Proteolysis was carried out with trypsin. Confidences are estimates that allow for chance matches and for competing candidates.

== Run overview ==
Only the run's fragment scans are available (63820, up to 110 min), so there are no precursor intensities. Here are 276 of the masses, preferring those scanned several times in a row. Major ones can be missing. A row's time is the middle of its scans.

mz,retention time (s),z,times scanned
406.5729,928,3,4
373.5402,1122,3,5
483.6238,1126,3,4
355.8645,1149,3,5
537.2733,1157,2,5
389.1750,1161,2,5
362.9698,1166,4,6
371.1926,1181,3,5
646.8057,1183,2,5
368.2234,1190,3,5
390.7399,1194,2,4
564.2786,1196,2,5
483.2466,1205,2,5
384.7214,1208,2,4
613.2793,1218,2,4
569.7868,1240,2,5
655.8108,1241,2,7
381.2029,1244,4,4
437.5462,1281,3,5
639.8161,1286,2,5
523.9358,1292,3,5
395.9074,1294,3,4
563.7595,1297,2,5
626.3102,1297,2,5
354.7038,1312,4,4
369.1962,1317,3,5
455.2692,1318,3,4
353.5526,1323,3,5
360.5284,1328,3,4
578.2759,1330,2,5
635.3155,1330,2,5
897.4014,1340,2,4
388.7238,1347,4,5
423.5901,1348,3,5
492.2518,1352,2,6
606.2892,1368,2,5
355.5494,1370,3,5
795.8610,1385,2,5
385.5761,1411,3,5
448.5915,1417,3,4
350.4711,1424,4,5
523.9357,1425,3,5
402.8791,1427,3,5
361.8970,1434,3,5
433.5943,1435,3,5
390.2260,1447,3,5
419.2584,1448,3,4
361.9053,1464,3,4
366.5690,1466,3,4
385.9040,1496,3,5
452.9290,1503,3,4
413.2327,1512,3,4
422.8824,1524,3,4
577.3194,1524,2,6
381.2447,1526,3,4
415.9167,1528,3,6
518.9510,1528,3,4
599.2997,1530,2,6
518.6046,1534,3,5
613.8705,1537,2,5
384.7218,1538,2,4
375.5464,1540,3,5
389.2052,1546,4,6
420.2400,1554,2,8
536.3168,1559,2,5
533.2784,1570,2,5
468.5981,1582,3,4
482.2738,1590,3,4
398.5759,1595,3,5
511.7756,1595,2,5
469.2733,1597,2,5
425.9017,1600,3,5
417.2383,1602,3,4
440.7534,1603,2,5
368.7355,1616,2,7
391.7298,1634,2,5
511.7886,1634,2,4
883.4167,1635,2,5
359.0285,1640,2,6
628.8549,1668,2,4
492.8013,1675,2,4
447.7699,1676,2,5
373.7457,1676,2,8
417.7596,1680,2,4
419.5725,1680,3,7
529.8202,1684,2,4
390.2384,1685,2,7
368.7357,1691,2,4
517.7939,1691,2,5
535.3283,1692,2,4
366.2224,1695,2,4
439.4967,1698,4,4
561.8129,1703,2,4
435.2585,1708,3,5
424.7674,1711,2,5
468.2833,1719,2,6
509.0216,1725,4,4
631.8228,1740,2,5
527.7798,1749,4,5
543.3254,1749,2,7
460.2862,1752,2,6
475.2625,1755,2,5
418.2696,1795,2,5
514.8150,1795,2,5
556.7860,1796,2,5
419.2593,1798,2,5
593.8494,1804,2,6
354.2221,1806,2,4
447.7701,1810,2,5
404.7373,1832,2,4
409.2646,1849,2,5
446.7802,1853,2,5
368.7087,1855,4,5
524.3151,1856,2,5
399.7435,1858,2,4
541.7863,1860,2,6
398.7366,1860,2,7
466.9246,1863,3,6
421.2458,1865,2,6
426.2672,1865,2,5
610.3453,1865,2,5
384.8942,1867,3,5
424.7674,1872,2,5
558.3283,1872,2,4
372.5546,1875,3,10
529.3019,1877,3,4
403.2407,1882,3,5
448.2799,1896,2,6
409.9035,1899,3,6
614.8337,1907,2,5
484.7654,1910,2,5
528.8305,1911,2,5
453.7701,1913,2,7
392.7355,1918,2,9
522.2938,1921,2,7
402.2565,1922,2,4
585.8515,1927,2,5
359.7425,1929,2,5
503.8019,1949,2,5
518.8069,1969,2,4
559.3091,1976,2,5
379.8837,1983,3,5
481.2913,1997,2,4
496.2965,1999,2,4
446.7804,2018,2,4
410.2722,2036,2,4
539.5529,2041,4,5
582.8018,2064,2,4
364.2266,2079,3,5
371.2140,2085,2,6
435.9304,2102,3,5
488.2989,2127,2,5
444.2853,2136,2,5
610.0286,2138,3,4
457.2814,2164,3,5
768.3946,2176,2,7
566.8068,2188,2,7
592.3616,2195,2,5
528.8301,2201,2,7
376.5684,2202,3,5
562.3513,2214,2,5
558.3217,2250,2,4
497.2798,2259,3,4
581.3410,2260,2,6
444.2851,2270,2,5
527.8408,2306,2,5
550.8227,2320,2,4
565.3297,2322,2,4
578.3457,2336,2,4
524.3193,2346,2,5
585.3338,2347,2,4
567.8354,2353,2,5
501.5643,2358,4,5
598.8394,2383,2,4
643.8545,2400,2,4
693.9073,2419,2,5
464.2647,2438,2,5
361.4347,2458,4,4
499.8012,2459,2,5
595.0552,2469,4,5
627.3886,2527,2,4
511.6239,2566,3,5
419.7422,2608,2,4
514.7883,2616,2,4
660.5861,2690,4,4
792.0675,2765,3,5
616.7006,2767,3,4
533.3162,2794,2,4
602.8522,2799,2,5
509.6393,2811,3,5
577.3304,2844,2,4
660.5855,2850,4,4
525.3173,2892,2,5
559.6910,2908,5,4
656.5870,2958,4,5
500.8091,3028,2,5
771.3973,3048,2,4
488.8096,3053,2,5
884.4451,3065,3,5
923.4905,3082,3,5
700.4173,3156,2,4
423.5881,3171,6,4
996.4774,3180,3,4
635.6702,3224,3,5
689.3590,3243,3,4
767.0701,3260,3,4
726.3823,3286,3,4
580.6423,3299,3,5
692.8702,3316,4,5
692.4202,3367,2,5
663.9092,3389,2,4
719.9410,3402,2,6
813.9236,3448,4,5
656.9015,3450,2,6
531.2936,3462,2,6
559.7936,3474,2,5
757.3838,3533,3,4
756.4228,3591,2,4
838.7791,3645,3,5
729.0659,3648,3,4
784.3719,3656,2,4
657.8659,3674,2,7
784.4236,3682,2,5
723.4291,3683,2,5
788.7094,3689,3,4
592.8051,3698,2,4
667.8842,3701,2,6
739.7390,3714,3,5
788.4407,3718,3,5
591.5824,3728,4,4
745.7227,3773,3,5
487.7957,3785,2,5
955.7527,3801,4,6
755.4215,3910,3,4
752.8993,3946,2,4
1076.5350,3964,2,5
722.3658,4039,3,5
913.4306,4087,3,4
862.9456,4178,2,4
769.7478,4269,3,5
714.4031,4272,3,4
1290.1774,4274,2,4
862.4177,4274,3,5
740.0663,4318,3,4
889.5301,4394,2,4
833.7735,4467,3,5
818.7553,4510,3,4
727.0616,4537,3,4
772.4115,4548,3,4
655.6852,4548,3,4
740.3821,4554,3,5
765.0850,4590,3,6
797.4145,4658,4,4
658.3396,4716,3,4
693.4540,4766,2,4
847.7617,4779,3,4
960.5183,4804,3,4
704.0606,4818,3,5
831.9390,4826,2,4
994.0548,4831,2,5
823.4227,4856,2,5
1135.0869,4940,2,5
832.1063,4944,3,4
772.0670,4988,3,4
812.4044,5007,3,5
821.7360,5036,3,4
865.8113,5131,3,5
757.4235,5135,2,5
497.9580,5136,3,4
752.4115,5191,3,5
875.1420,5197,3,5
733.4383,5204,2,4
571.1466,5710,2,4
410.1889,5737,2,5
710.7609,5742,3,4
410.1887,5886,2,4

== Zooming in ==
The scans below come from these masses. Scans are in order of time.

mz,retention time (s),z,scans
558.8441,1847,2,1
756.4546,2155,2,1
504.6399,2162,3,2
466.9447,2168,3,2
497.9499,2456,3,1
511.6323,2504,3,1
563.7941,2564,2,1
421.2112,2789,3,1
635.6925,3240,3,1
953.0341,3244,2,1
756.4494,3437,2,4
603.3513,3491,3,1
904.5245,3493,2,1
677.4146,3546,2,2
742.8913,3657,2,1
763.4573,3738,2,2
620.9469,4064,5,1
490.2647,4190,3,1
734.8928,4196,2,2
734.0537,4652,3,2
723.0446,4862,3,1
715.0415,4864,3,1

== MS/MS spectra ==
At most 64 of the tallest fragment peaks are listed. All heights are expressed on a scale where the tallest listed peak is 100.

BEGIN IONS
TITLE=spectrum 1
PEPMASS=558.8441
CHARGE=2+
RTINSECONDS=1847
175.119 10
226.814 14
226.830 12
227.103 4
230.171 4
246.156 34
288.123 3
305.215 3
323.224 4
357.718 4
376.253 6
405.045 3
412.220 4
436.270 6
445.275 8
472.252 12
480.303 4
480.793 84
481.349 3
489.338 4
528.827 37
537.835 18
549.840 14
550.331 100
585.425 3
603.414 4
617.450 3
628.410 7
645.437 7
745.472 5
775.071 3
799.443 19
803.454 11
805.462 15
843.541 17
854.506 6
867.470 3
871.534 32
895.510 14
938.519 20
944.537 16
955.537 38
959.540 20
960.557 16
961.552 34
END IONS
Leading candidate: [+304.2071]-ALRPEAR
How sure: uncertain, 55%
Ion assignments: y1 175.119, y2 246.156, y4 472.252, b1 376.253, b2 489.338, b3 645.437, b5 871.534, b5++ 436.270, b3-NH3 628.410, b5-NH3 854.506, a5 843.541, p-H2O++ 549.840, p-NH3++ 550.331, whole tag 305.215

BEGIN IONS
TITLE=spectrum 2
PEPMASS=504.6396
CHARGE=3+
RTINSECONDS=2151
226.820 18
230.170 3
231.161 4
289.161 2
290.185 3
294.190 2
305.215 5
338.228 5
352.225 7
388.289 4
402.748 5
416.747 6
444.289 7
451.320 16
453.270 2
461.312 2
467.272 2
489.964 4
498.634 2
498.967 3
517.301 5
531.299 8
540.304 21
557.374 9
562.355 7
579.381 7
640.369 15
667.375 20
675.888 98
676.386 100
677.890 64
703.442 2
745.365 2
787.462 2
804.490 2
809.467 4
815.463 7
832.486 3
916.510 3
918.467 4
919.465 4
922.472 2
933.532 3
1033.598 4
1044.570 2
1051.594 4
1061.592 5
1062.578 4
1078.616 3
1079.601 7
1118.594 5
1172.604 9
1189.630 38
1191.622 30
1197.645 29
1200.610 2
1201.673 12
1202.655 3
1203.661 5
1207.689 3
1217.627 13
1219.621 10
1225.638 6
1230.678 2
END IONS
Leading candidate: [+304.2071]-RIEETQK[+304.2071]
How sure: secure, 98%
Ion assignments: y1 451.320, y2 579.381, y4 809.467, y6 1051.594, b1 461.312, b1++ 231.161, b3 703.442, b3++ 352.225, b4 832.486, b4++ 416.747, b5 933.532, b5++ 467.272, b6 1061.592, b6++ 531.299, y2-NH3 562.355, y6-H2O++ 517.301, b2-NH3 557.374, b4-NH3 815.463, b5-NH3 916.510, b6-NH3 1044.570, a4 804.490, a6 1033.598, p-H2O+++ 498.634, p-NH3+++ 498.967, whole tag 305.215

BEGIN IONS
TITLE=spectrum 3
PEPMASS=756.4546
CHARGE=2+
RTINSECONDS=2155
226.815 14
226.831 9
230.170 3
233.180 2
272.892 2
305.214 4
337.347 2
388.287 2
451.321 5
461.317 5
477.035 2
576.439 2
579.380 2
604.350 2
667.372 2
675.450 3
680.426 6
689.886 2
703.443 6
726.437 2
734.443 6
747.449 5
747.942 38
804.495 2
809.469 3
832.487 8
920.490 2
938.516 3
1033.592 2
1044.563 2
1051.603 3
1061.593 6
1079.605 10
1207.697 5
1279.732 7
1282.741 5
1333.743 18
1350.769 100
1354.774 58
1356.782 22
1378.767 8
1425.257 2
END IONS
Same neutral mass as scan 2, at another charge and at about the same time. The peaks in common include scan 2's b1, b3, b4, b6, y1, y2, y4 and y6.
Leading candidate: [+304.2071]-RIEETQK[+304.2071]
How sure: secure, 99%
Ion assignments: y1 451.321, y2 579.380, y3 680.426, y4 809.469, y5 938.516, y6 1051.603, b1 461.317, b3 703.443, b4 832.487, b6 1061.593, y6-H2O 1033.592, b6-NH3 1044.563, a3 675.450, a4 804.495, p-H2O++ 747.449, p-NH3++ 747.942, whole tag 305.214

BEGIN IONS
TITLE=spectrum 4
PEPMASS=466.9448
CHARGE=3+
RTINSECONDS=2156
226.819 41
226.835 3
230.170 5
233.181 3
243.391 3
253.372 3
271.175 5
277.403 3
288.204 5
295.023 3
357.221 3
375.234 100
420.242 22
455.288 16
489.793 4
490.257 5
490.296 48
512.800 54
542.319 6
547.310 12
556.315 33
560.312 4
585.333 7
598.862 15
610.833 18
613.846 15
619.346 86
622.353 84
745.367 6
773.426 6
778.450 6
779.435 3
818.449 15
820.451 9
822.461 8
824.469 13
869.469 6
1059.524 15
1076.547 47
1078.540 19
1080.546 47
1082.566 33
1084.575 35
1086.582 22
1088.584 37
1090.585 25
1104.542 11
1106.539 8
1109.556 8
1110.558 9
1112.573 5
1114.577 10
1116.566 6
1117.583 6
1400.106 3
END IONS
Leading candidate: [+304.2071]-DGK[+304.2071]DSLR
How sure: probable, 90%
Ion assignments: y2 288.204, y3 375.234, y4 490.257, y6++ 490.296, b1 420.242, b3++ 455.288, b4++ 512.800, b5++ 556.315, y2-NH3 271.175, y3-H2O 357.221, b5-H2O++ 547.310

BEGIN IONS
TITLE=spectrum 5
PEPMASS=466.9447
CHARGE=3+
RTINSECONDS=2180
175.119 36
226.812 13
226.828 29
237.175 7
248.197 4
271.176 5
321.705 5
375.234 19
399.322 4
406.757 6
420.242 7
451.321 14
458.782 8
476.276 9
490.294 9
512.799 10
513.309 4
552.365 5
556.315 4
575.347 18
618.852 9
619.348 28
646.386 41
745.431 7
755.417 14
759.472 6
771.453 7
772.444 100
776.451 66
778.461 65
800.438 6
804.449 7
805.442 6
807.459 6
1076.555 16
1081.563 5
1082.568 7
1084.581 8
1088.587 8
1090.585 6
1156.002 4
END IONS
Same precursor as scan 4 and at about the same time. Recurring here: scan 4's b1, b4++, b5++, y3 and y6++.
Leading candidate: [+304.2071]-DGK[+304.2071]DSLR
How sure: probable, 90%
Ion assignments: y1 175.119, y3 375.234, y6++ 490.294, b1 420.242, b4++ 512.799, b5++ 556.315, y2-NH3 271.176

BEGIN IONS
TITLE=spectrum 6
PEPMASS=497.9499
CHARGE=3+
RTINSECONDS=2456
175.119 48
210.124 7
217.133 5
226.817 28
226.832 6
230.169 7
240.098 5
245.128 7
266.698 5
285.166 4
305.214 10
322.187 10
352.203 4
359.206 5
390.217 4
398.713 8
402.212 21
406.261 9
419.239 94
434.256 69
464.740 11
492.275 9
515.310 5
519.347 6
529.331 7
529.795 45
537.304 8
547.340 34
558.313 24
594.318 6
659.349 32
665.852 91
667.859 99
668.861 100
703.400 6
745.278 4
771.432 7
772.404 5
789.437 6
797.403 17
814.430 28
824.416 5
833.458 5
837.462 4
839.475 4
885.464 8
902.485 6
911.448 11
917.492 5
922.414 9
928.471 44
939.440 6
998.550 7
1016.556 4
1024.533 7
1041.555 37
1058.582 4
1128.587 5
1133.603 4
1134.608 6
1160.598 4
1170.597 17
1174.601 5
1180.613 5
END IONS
Leading candidate: [+304.2071]-ELNQQRPFR
How sure: secure, 99%
Ion assignments: y1 175.119, y2 322.187, y3 419.239, y3++ 210.124, y5 703.400, y5++ 352.203, y8 1058.582, y8++ 529.795, b1 434.256, b2 547.340, b4 789.437, b5 917.492, b6++ 537.304, y3-NH3 402.212, y4-NH3 558.313, y6-NH3 814.430, y7-NH3 928.471, y7-NH3++ 464.740, y8-NH3 1041.555, b2-H2O 529.331, b4-H2O 771.432, a1 406.261, a2 519.347, p-NH3+++ 492.275, int. PF-CO 217.133, int. PF 245.128, int. QR 285.166, whole tag 305.214

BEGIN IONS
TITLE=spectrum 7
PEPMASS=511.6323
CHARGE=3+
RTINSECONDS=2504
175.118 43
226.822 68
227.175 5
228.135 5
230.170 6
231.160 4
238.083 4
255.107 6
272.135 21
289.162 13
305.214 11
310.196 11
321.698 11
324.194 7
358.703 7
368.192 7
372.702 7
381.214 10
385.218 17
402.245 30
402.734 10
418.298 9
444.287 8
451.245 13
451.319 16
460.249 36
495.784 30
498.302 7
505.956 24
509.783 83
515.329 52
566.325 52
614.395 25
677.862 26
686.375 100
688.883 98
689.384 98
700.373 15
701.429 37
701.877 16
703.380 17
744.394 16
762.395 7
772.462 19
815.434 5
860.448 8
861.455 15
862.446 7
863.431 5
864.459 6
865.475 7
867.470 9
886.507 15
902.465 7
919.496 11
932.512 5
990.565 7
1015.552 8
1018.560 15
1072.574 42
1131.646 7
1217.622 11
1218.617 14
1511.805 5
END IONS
Leading candidate: [+304.2071]-RGENASVILNR
How sure: secure, 99%
Ion assignments: y1 175.118, y2 289.162, y3 402.245, y4 515.329, y5 614.395, y6 701.429, y7 772.462, y8 886.507, y9 1015.552, y10 1072.574, b1++ 231.160, b3++ 324.194, b4++ 381.214, b6 919.496, b6++ 460.249, b7 1018.560, b7++ 509.783, b8 1131.646, b8++ 566.325, y2-NH3 272.135, y3-NH3 385.218, y4-NH3 498.302, b4-NH3 744.394, b4-NH3++ 372.702, b5-NH3 815.434, b6-NH3 902.465, b6-H2O++ 451.245, a7 990.565, p-NH3+++ 505.956, int. IL 227.175, int. LN 228.135, whole tag 305.214

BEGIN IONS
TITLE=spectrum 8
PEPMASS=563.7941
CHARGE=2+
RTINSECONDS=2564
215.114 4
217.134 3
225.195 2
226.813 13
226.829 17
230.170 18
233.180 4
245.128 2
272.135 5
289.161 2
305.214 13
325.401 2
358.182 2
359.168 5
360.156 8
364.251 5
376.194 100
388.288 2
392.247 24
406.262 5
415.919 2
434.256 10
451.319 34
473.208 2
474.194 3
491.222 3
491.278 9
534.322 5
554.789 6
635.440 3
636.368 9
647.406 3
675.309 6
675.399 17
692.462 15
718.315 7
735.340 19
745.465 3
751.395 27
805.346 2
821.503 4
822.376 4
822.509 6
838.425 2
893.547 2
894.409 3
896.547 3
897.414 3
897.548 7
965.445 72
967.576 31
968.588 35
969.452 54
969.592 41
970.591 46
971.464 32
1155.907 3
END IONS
Leading candidate: [+304.2071]-SPFDSGGR
How sure: probable, 95%
Ion assignments: y3 289.161, y4 376.194, y5 491.222, y7 735.340, b1 392.247, b3 636.368, b4 751.395, b5 838.425, y2-NH3 215.114, y3-NH3 272.135, y4-H2O 358.182, y4-NH3 359.168, y5-H2O 473.208, y5-NH3 474.194, y7-NH3 718.315, a1 364.251, p-H2O++ 554.789, int. PFD 360.156, whole tag 305.214

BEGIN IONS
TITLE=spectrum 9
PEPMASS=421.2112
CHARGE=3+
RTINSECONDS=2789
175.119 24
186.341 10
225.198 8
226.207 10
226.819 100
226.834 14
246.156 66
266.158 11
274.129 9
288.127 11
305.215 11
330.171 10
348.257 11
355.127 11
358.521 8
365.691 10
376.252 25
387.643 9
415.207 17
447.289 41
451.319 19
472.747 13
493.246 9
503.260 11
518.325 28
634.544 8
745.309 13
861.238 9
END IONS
Leading candidate: no peptide assigned

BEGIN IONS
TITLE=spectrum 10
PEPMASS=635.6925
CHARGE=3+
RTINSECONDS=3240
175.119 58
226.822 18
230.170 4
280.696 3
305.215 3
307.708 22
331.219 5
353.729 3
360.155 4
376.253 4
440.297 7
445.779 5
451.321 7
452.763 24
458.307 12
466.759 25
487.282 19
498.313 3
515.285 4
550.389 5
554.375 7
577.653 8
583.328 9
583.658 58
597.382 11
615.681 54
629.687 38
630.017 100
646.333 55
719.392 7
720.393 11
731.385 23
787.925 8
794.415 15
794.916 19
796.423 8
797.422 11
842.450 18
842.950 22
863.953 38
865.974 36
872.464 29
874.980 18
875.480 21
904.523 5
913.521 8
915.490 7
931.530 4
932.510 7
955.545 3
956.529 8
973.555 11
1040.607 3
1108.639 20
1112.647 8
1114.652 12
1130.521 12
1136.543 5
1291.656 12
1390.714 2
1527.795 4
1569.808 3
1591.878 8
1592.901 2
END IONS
Leading candidate: [+304.2071]-VRENEPFDVALRR
How sure: secure, 99%
Ion assignments: y1 175.119, y2 331.219, y5++ 307.708, y8 973.555, y8++ 487.282, b2++ 280.696, b5 932.510, b5++ 466.759, b6++ 515.285, b8 1291.656, b8++ 646.333, b9 1390.714, b10++ 731.385, b11++ 787.925, b12++ 865.974, y4-NH3 498.313, y5-NH3 597.382, y8-H2O 955.545, y8-NH3 956.529, b5-NH3 915.490, p-H2O+++ 629.687, p-NH3+++ 630.017, int. PFD 360.155, int. VALR 440.297, whole tag 305.215

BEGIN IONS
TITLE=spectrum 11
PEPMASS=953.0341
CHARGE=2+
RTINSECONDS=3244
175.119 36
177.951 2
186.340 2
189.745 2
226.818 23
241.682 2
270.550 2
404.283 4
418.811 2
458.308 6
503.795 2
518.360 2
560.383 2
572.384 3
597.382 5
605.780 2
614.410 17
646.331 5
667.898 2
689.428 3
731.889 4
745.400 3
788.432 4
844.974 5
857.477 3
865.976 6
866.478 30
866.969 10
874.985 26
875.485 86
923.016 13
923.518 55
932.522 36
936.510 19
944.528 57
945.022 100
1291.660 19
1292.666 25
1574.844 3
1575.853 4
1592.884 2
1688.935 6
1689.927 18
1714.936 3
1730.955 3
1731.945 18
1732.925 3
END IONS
Same neutral mass as scan 10, in a different charge state and at about the same time. Shared peaks include that scan's b5, b8, b8++, b12++ and y1.
Leading candidate: [+304.2071]-VRENEPFDVALRR
How sure: secure, 99%
Ion assignments: y1 175.119, y5 614.410, b1 404.283, b2 560.383, b3 689.428, b5 932.522, b8 1291.660, b8++ 646.331, b11 1574.844, b12 1730.955, b12++ 865.976, y5-NH3 597.382, p-NH3++ 944.528, p-NH3++ 13C 945.022, b8 13C 1292.666, b11 13C 1575.853

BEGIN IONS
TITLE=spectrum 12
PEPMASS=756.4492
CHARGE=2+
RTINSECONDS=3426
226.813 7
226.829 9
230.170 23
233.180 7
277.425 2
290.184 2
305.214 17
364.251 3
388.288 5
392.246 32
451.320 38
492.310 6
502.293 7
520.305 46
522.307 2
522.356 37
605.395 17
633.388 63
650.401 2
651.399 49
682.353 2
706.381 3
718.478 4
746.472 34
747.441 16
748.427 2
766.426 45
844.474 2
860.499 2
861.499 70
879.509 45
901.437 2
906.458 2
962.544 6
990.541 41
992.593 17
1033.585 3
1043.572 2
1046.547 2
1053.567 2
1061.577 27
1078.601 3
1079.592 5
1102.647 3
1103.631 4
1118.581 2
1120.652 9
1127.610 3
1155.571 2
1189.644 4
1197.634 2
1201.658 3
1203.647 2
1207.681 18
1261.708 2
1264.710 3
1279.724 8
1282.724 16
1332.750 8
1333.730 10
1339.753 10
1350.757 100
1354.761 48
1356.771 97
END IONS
Leading candidate: [+304.2071]-SQILDEAK[+304.2071]
How sure: secure, 99%
Ion assignments: y1 451.320, y2 522.356, y3 651.399, y4 766.426, y5 879.509, y6 992.593, y7 1120.652, b1 392.246, b2 520.305, b3 633.388, b4 746.472, b5 861.499, b6 990.541, b7 1061.577, y7-H2O 1102.647, y7-NH3 1103.631, b2-H2O 502.293, b5-NH3 844.474, b7-H2O 1043.572, a1 364.251, a2 492.310, a3 605.395, a4 718.478, a6 962.544, a7 1033.585, p-H2O++ 747.441, whole tag 305.214

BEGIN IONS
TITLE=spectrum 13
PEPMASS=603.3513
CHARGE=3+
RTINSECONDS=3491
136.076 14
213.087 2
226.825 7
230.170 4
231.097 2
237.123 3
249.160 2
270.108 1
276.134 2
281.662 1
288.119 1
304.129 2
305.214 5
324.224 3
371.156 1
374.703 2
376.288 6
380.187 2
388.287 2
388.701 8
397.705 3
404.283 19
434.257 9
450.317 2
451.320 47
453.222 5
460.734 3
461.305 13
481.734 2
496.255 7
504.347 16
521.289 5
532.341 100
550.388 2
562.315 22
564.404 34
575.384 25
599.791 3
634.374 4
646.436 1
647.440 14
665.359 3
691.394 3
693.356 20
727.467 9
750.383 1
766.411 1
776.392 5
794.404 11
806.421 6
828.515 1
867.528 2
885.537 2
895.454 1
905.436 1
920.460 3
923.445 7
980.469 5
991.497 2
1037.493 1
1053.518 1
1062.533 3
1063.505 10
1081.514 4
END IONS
Leading candidate: [+304.2071]-TDLGDNAAVPVK[+304.2071]
How sure: secure, 99%
Ion assignments: y1 451.320, y2 550.388, y3 647.440, y3++ 324.224, b2 521.289, b3 634.374, b4 691.394, b5 806.421, b6 920.460, b7 991.497, b8 1062.533, whole tag 305.214
Likely interfering peptide: [+304.2071]-EQMTEGTYLK[+304.2071] (3+), giving b2 562.315, y2 564.404, b3 693.356, y3 727.467, b4 794.404, y4 828.515, y5 885.537, b5 923.445, b6 980.469, b7 1081.514

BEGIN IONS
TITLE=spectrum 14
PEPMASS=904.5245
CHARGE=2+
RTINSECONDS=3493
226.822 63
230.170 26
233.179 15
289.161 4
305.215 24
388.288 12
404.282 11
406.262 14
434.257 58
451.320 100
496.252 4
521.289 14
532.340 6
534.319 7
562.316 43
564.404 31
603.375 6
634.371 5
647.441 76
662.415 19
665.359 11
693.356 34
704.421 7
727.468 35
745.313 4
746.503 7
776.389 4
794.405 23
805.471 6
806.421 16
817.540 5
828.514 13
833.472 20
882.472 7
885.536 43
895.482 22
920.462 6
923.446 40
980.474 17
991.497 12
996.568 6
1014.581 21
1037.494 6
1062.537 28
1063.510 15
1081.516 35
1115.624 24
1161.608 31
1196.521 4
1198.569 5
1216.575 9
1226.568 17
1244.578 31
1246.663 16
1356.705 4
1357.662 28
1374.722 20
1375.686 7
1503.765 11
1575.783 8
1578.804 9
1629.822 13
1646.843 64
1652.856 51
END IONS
The same neutral mass as scan 13, at another charge and at about the same time. The peaks in common include that scan's b2, b3, b5, b6, b7, b8, y1 and y3.
Leading candidate: [+304.2071]-TDLGDNAAVPVK[+304.2071]
How sure: secure, 99%
Ion assignments: y1 451.320, y3 647.441, y4 746.503, y5 817.540, b1 406.262, b2 521.289, b3 634.371, b5 806.421, b6 920.462, b7 991.497, b8 1062.537, b9 1161.608, whole tag 305.215
Likely interfering peptide: [+304.2071]-EQMTEGTYLK[+304.2071] (2+), giving b2 562.316, y2 564.404, b3 693.356, y3 727.468, b4 794.405, y4 828.514, y5 885.536, b5 923.446, b6 980.474, y6 1014.581, b7 1081.516, y7 1115.624, b8 1244.578, y8 1246.663, b9 1357.662, y9 1374.722

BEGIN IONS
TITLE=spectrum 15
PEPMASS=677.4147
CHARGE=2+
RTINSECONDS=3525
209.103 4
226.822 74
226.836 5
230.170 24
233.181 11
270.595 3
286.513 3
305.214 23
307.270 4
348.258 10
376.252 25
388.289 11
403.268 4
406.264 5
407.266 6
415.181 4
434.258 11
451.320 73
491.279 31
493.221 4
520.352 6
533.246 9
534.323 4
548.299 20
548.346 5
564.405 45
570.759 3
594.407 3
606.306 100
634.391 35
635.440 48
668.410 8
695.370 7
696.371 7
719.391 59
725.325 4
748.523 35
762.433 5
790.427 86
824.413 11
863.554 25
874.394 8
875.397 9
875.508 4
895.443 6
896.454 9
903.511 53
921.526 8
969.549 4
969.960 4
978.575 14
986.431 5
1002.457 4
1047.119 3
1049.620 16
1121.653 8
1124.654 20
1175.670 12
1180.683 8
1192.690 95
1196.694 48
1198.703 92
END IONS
Leading candidate: [+304.2071]-ADDLALK[+304.2071]
How sure: uncertain, 40%
Ion assignments: y1 451.320, y2 564.405, y3 635.440, y4 748.523, y5 863.554, y6 978.575, b1 376.252, b2 491.279, b3 606.306, b4 719.391, b5 790.427, b6 903.511, a1 348.258, a5 762.433, p-H2O++ 668.410, int. DDLA 415.181, whole tag 305.214

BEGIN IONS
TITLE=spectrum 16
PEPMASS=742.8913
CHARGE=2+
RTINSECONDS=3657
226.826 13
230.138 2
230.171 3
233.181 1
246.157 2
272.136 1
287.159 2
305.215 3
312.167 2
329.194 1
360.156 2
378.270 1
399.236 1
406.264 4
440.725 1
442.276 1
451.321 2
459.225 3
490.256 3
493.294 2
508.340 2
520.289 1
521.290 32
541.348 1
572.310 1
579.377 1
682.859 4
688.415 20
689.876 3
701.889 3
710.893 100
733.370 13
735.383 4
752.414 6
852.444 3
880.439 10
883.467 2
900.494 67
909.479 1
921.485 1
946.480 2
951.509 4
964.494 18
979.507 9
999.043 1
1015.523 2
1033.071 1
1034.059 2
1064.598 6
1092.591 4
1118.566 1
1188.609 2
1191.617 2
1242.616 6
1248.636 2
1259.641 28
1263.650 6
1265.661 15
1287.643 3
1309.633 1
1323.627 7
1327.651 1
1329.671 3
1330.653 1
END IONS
Leading candidate: [+304.2071]-TDPDFVIM[+15.9949]AR
How sure: secure, 99%
Ion assignments: y2 246.157, y6 752.414, y8 964.494, b1 406.264, b2 521.290, b4 733.370, b5 880.439, b6 979.507, b7 1092.591, y3-CH4SO 329.194, y4-CH4SO 442.276, y5-CH4SO 541.348, y6-CH4SO 688.415, y6-NH3 735.383, y8-CH4SO 900.494, y8-H2O 946.480, y9-CH4SO 1015.523, a1 378.270, a2 493.294, a5 852.444, a6 951.509, a7 1064.598, p-CH4SO++ 710.893, int. PDF 360.156, int. PDFV 459.225, int. PDFVI 572.310, whole tag 305.215

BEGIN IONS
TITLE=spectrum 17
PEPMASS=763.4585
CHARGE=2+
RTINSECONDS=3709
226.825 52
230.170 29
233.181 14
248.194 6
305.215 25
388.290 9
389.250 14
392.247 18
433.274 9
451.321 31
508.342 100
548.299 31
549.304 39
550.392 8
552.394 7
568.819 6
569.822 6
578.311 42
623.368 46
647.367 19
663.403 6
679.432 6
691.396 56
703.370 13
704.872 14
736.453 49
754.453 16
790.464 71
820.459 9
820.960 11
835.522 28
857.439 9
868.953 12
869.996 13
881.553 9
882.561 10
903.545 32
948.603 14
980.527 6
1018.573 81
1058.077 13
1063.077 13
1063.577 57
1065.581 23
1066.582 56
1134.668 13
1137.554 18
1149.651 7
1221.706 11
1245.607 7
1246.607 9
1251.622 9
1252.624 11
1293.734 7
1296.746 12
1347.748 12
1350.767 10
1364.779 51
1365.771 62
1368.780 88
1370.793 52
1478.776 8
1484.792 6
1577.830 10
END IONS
Leading candidate: [+304.2071]-SGELVLDGK[+304.2071]
How sure: secure, 99%
Ion assignments: y1 451.321, y2 508.342, y3 623.368, y4 736.453, y5 835.522, y6 948.603, y8 1134.668, b1 392.247, b3 578.311, b4 691.396, b5 790.464, b6 903.545, b7 1018.573, a4 663.403, p-H2O++ 754.453, whole tag 305.215

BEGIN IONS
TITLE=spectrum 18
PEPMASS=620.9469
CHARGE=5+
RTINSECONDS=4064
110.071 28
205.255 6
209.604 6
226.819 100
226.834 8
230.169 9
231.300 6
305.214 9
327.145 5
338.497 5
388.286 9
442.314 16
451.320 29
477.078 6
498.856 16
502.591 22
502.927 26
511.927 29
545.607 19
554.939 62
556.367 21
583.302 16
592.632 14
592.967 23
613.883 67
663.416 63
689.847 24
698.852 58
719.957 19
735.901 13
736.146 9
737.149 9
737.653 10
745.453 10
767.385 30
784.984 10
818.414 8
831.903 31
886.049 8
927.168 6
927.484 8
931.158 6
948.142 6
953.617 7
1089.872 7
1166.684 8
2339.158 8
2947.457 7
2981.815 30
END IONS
Leading candidate: [+304.2071]-IDEENRFSTHELVDDLK[+304.2071]K[+304.2071]
How sure: secure, 99%
Ion assignments: y1 451.320, y2++ 442.314, y3++ 498.856, y4++ 556.367, y5++ 613.883, y6++ 663.416, y7++ 719.957, b9++ 698.852, b10++ 767.385, b10+++ 511.927, b11++ 831.903, b11+++ 554.939, b12+++ 592.632, b9-H2O++ 689.847, H immonium 110.071, whole tag 305.214, b12+++ 13C 592.967

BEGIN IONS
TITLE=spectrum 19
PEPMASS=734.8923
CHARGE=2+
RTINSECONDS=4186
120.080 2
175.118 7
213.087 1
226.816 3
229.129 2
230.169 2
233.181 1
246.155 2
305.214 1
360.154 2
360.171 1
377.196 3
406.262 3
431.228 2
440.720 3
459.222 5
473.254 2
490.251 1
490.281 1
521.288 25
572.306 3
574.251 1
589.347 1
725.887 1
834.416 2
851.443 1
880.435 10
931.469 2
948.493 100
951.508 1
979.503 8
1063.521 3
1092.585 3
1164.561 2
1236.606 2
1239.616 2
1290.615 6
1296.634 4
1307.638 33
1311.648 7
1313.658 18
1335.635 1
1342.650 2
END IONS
Against scan 16, this peptide measures about 16.00 Da lighter. Shared peaks include scan 16's b1, b2, b5, b6, b7 and y2. Moved by the same mass: that scan's y8 to 948.493.
Leading candidate: [+304.2071]-TDPDFVIMAR
How sure: secure, 99%
Ion assignments: y1 175.118, y2 246.155, y3 377.196, y4 490.281, y5 589.347, y7 851.443, y8 948.493, y9 1063.521, b1 406.262, b2 521.288, b5 880.435, b6 979.503, b7 1092.585, y2-NH3 229.129, y3-NH3 360.171, y4-NH3 473.254, y7-NH3 834.416, y8-NH3 931.469, a6 951.508, p-H2O++ 725.887, int. DP 213.087, int. PDF 360.154, int. PDFV 459.222, int. PDFVI 572.306, F immonium 120.080, whole tag 305.214

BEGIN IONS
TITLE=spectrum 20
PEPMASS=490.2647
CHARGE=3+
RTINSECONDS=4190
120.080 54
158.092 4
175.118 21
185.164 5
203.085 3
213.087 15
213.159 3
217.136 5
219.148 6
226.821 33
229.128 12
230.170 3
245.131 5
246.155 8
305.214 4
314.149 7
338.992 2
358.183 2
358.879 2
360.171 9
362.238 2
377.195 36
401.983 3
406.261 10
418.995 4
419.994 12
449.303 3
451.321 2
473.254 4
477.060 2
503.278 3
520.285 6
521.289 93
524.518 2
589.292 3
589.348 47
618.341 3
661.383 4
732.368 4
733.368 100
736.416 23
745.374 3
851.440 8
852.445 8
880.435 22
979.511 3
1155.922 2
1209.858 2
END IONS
Same neutral mass as scan 19, in a different charge state and at about the same time. The peaks in common include scan 19's b2, b5, b6, y1, y2, y3, y5 and y7.
Leading candidate: [+304.2071]-TDPDFVIMAR
How sure: secure, 99%
Ion assignments: y1 175.118, y2 246.155, y3 377.195, y5 589.348, y6 736.416, y7 851.440, b1 406.261, b2 521.289, b3 618.341, b4 733.368, b5 880.435, b6 979.511, y1-NH3 158.092, y2-NH3 229.128, y3-NH3 360.171, y4-NH3 473.254, b2-H2O 503.278, a5 852.445, int. VI-CO 185.164, int. MA 203.085, int. DP 213.087, int. VI 213.159, int. IM-CO 217.136, int. IM 245.131, F immonium 120.080, whole tag 305.214

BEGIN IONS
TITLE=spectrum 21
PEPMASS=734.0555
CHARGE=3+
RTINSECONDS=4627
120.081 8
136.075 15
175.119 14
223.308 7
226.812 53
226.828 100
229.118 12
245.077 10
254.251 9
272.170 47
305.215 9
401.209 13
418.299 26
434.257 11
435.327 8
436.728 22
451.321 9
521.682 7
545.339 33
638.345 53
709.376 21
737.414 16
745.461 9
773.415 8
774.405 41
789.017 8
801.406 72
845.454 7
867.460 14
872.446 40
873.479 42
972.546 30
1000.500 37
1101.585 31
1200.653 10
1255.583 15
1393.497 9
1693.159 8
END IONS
Leading candidate: [+304.2071]-EFGYAQVEVVNDSALVR
How sure: secure, 99%
Ion assignments: y1 175.119, y5 545.339, y7 774.405, y8 873.479, y9 972.546, y10 1101.585, y11 1200.653, b1 434.257, b3 638.345, b4 801.406, b5 872.446, b6 1000.500, a4 773.415, int. VE 229.118, F immonium 120.081, Y immonium 136.075, whole tag 305.215

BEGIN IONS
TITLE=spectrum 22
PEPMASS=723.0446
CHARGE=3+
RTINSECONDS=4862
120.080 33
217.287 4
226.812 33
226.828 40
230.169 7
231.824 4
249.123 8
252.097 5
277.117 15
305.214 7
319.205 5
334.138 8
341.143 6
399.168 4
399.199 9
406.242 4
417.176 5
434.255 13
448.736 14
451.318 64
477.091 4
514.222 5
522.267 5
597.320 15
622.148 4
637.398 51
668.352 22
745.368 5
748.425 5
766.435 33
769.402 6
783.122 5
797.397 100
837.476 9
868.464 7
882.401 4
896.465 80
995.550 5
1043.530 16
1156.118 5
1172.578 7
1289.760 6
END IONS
Leading candidate: [+304.2071]-EYAEVFEGTAEWK[+304.2071]
How sure: secure, 99%
Ion assignments: y1 451.318, y2 637.398, y2++ 319.205, y3 766.435, y4 837.476, y6 995.550, b1 434.255, b2 597.320, b3 668.352, b4 797.397, b5 896.465, b6 1043.530, b7 1172.578, y3-H2O 748.425, a4 769.402, int. FE-CO 249.123, int. FE 277.117, int. FEG 334.138, F immonium 120.080, whole tag 305.214

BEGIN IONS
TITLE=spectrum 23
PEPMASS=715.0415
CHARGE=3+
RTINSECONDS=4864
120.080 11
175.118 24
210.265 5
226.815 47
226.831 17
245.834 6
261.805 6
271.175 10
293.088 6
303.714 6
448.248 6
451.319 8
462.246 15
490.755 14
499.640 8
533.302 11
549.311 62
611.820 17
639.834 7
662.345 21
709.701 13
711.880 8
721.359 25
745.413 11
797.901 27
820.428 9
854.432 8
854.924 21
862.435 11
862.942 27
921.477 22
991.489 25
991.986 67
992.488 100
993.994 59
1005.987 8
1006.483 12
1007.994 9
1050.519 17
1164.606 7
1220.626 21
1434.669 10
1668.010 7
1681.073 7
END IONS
Leading candidate: [+304.2071]-DRFAEGLETVGDNFLR
How sure: secure, 99%
Ion assignments: y1 175.118, y4 549.311, y6 721.359, y7 820.428, y8 921.477, y9 1050.519, y11 1220.626, y15++ 862.435, b5++ 462.246, b6++ 490.755, b8++ 611.820, b9++ 662.345, b10++ 711.880, b12++ 797.901, b13++ 854.924, y2-NH3 271.175, F immonium 120.080

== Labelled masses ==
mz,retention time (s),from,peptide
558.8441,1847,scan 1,[+304.2071]-ALRPEAR (uncertain)
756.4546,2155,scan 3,[+304.2071]-RIEETQK[+304.2071]
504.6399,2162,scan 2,[+304.2071]-RIEETQK[+304.2071]
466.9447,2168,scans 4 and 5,[+304.2071]-DGK[+304.2071]DSLR
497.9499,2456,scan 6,[+304.2071]-ELNQQRPFR
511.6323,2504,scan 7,[+304.2071]-RGENASVILNR
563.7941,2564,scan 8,[+304.2071]-SPFDSGGR
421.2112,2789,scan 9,unknown
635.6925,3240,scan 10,[+304.2071]-VRENEPFDVALRR
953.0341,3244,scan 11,[+304.2071]-VRENEPFDVALRR
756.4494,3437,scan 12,[+304.2071]-SQILDEAK[+304.2071]
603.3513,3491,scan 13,[+304.2071]-TDLGDNAAVPVK[+304.2071]
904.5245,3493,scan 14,[+304.2071]-TDLGDNAAVPVK[+304.2071]
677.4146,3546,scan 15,[+304.2071]-ADDLALK[+304.2071] (only a guess)
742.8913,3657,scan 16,[+304.2071]-TDPDFVIM[+15.9949]AR
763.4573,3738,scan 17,[+304.2071]-SGELVLDGK[+304.2071]
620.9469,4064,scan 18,[+304.2071]-IDEENRFSTHELVDDLK[+304.2071]K[+304.2071]
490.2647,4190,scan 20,[+304.2071]-TDPDFVIMAR
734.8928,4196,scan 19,[+304.2071]-TDPDFVIMAR
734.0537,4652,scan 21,[+304.2071]-EFGYAQVEVVNDSALVR
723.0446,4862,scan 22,[+304.2071]-EYAEVFEGTAEWK[+304.2071]
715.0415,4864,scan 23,[+304.2071]-DRFAEGLETVGDNFLR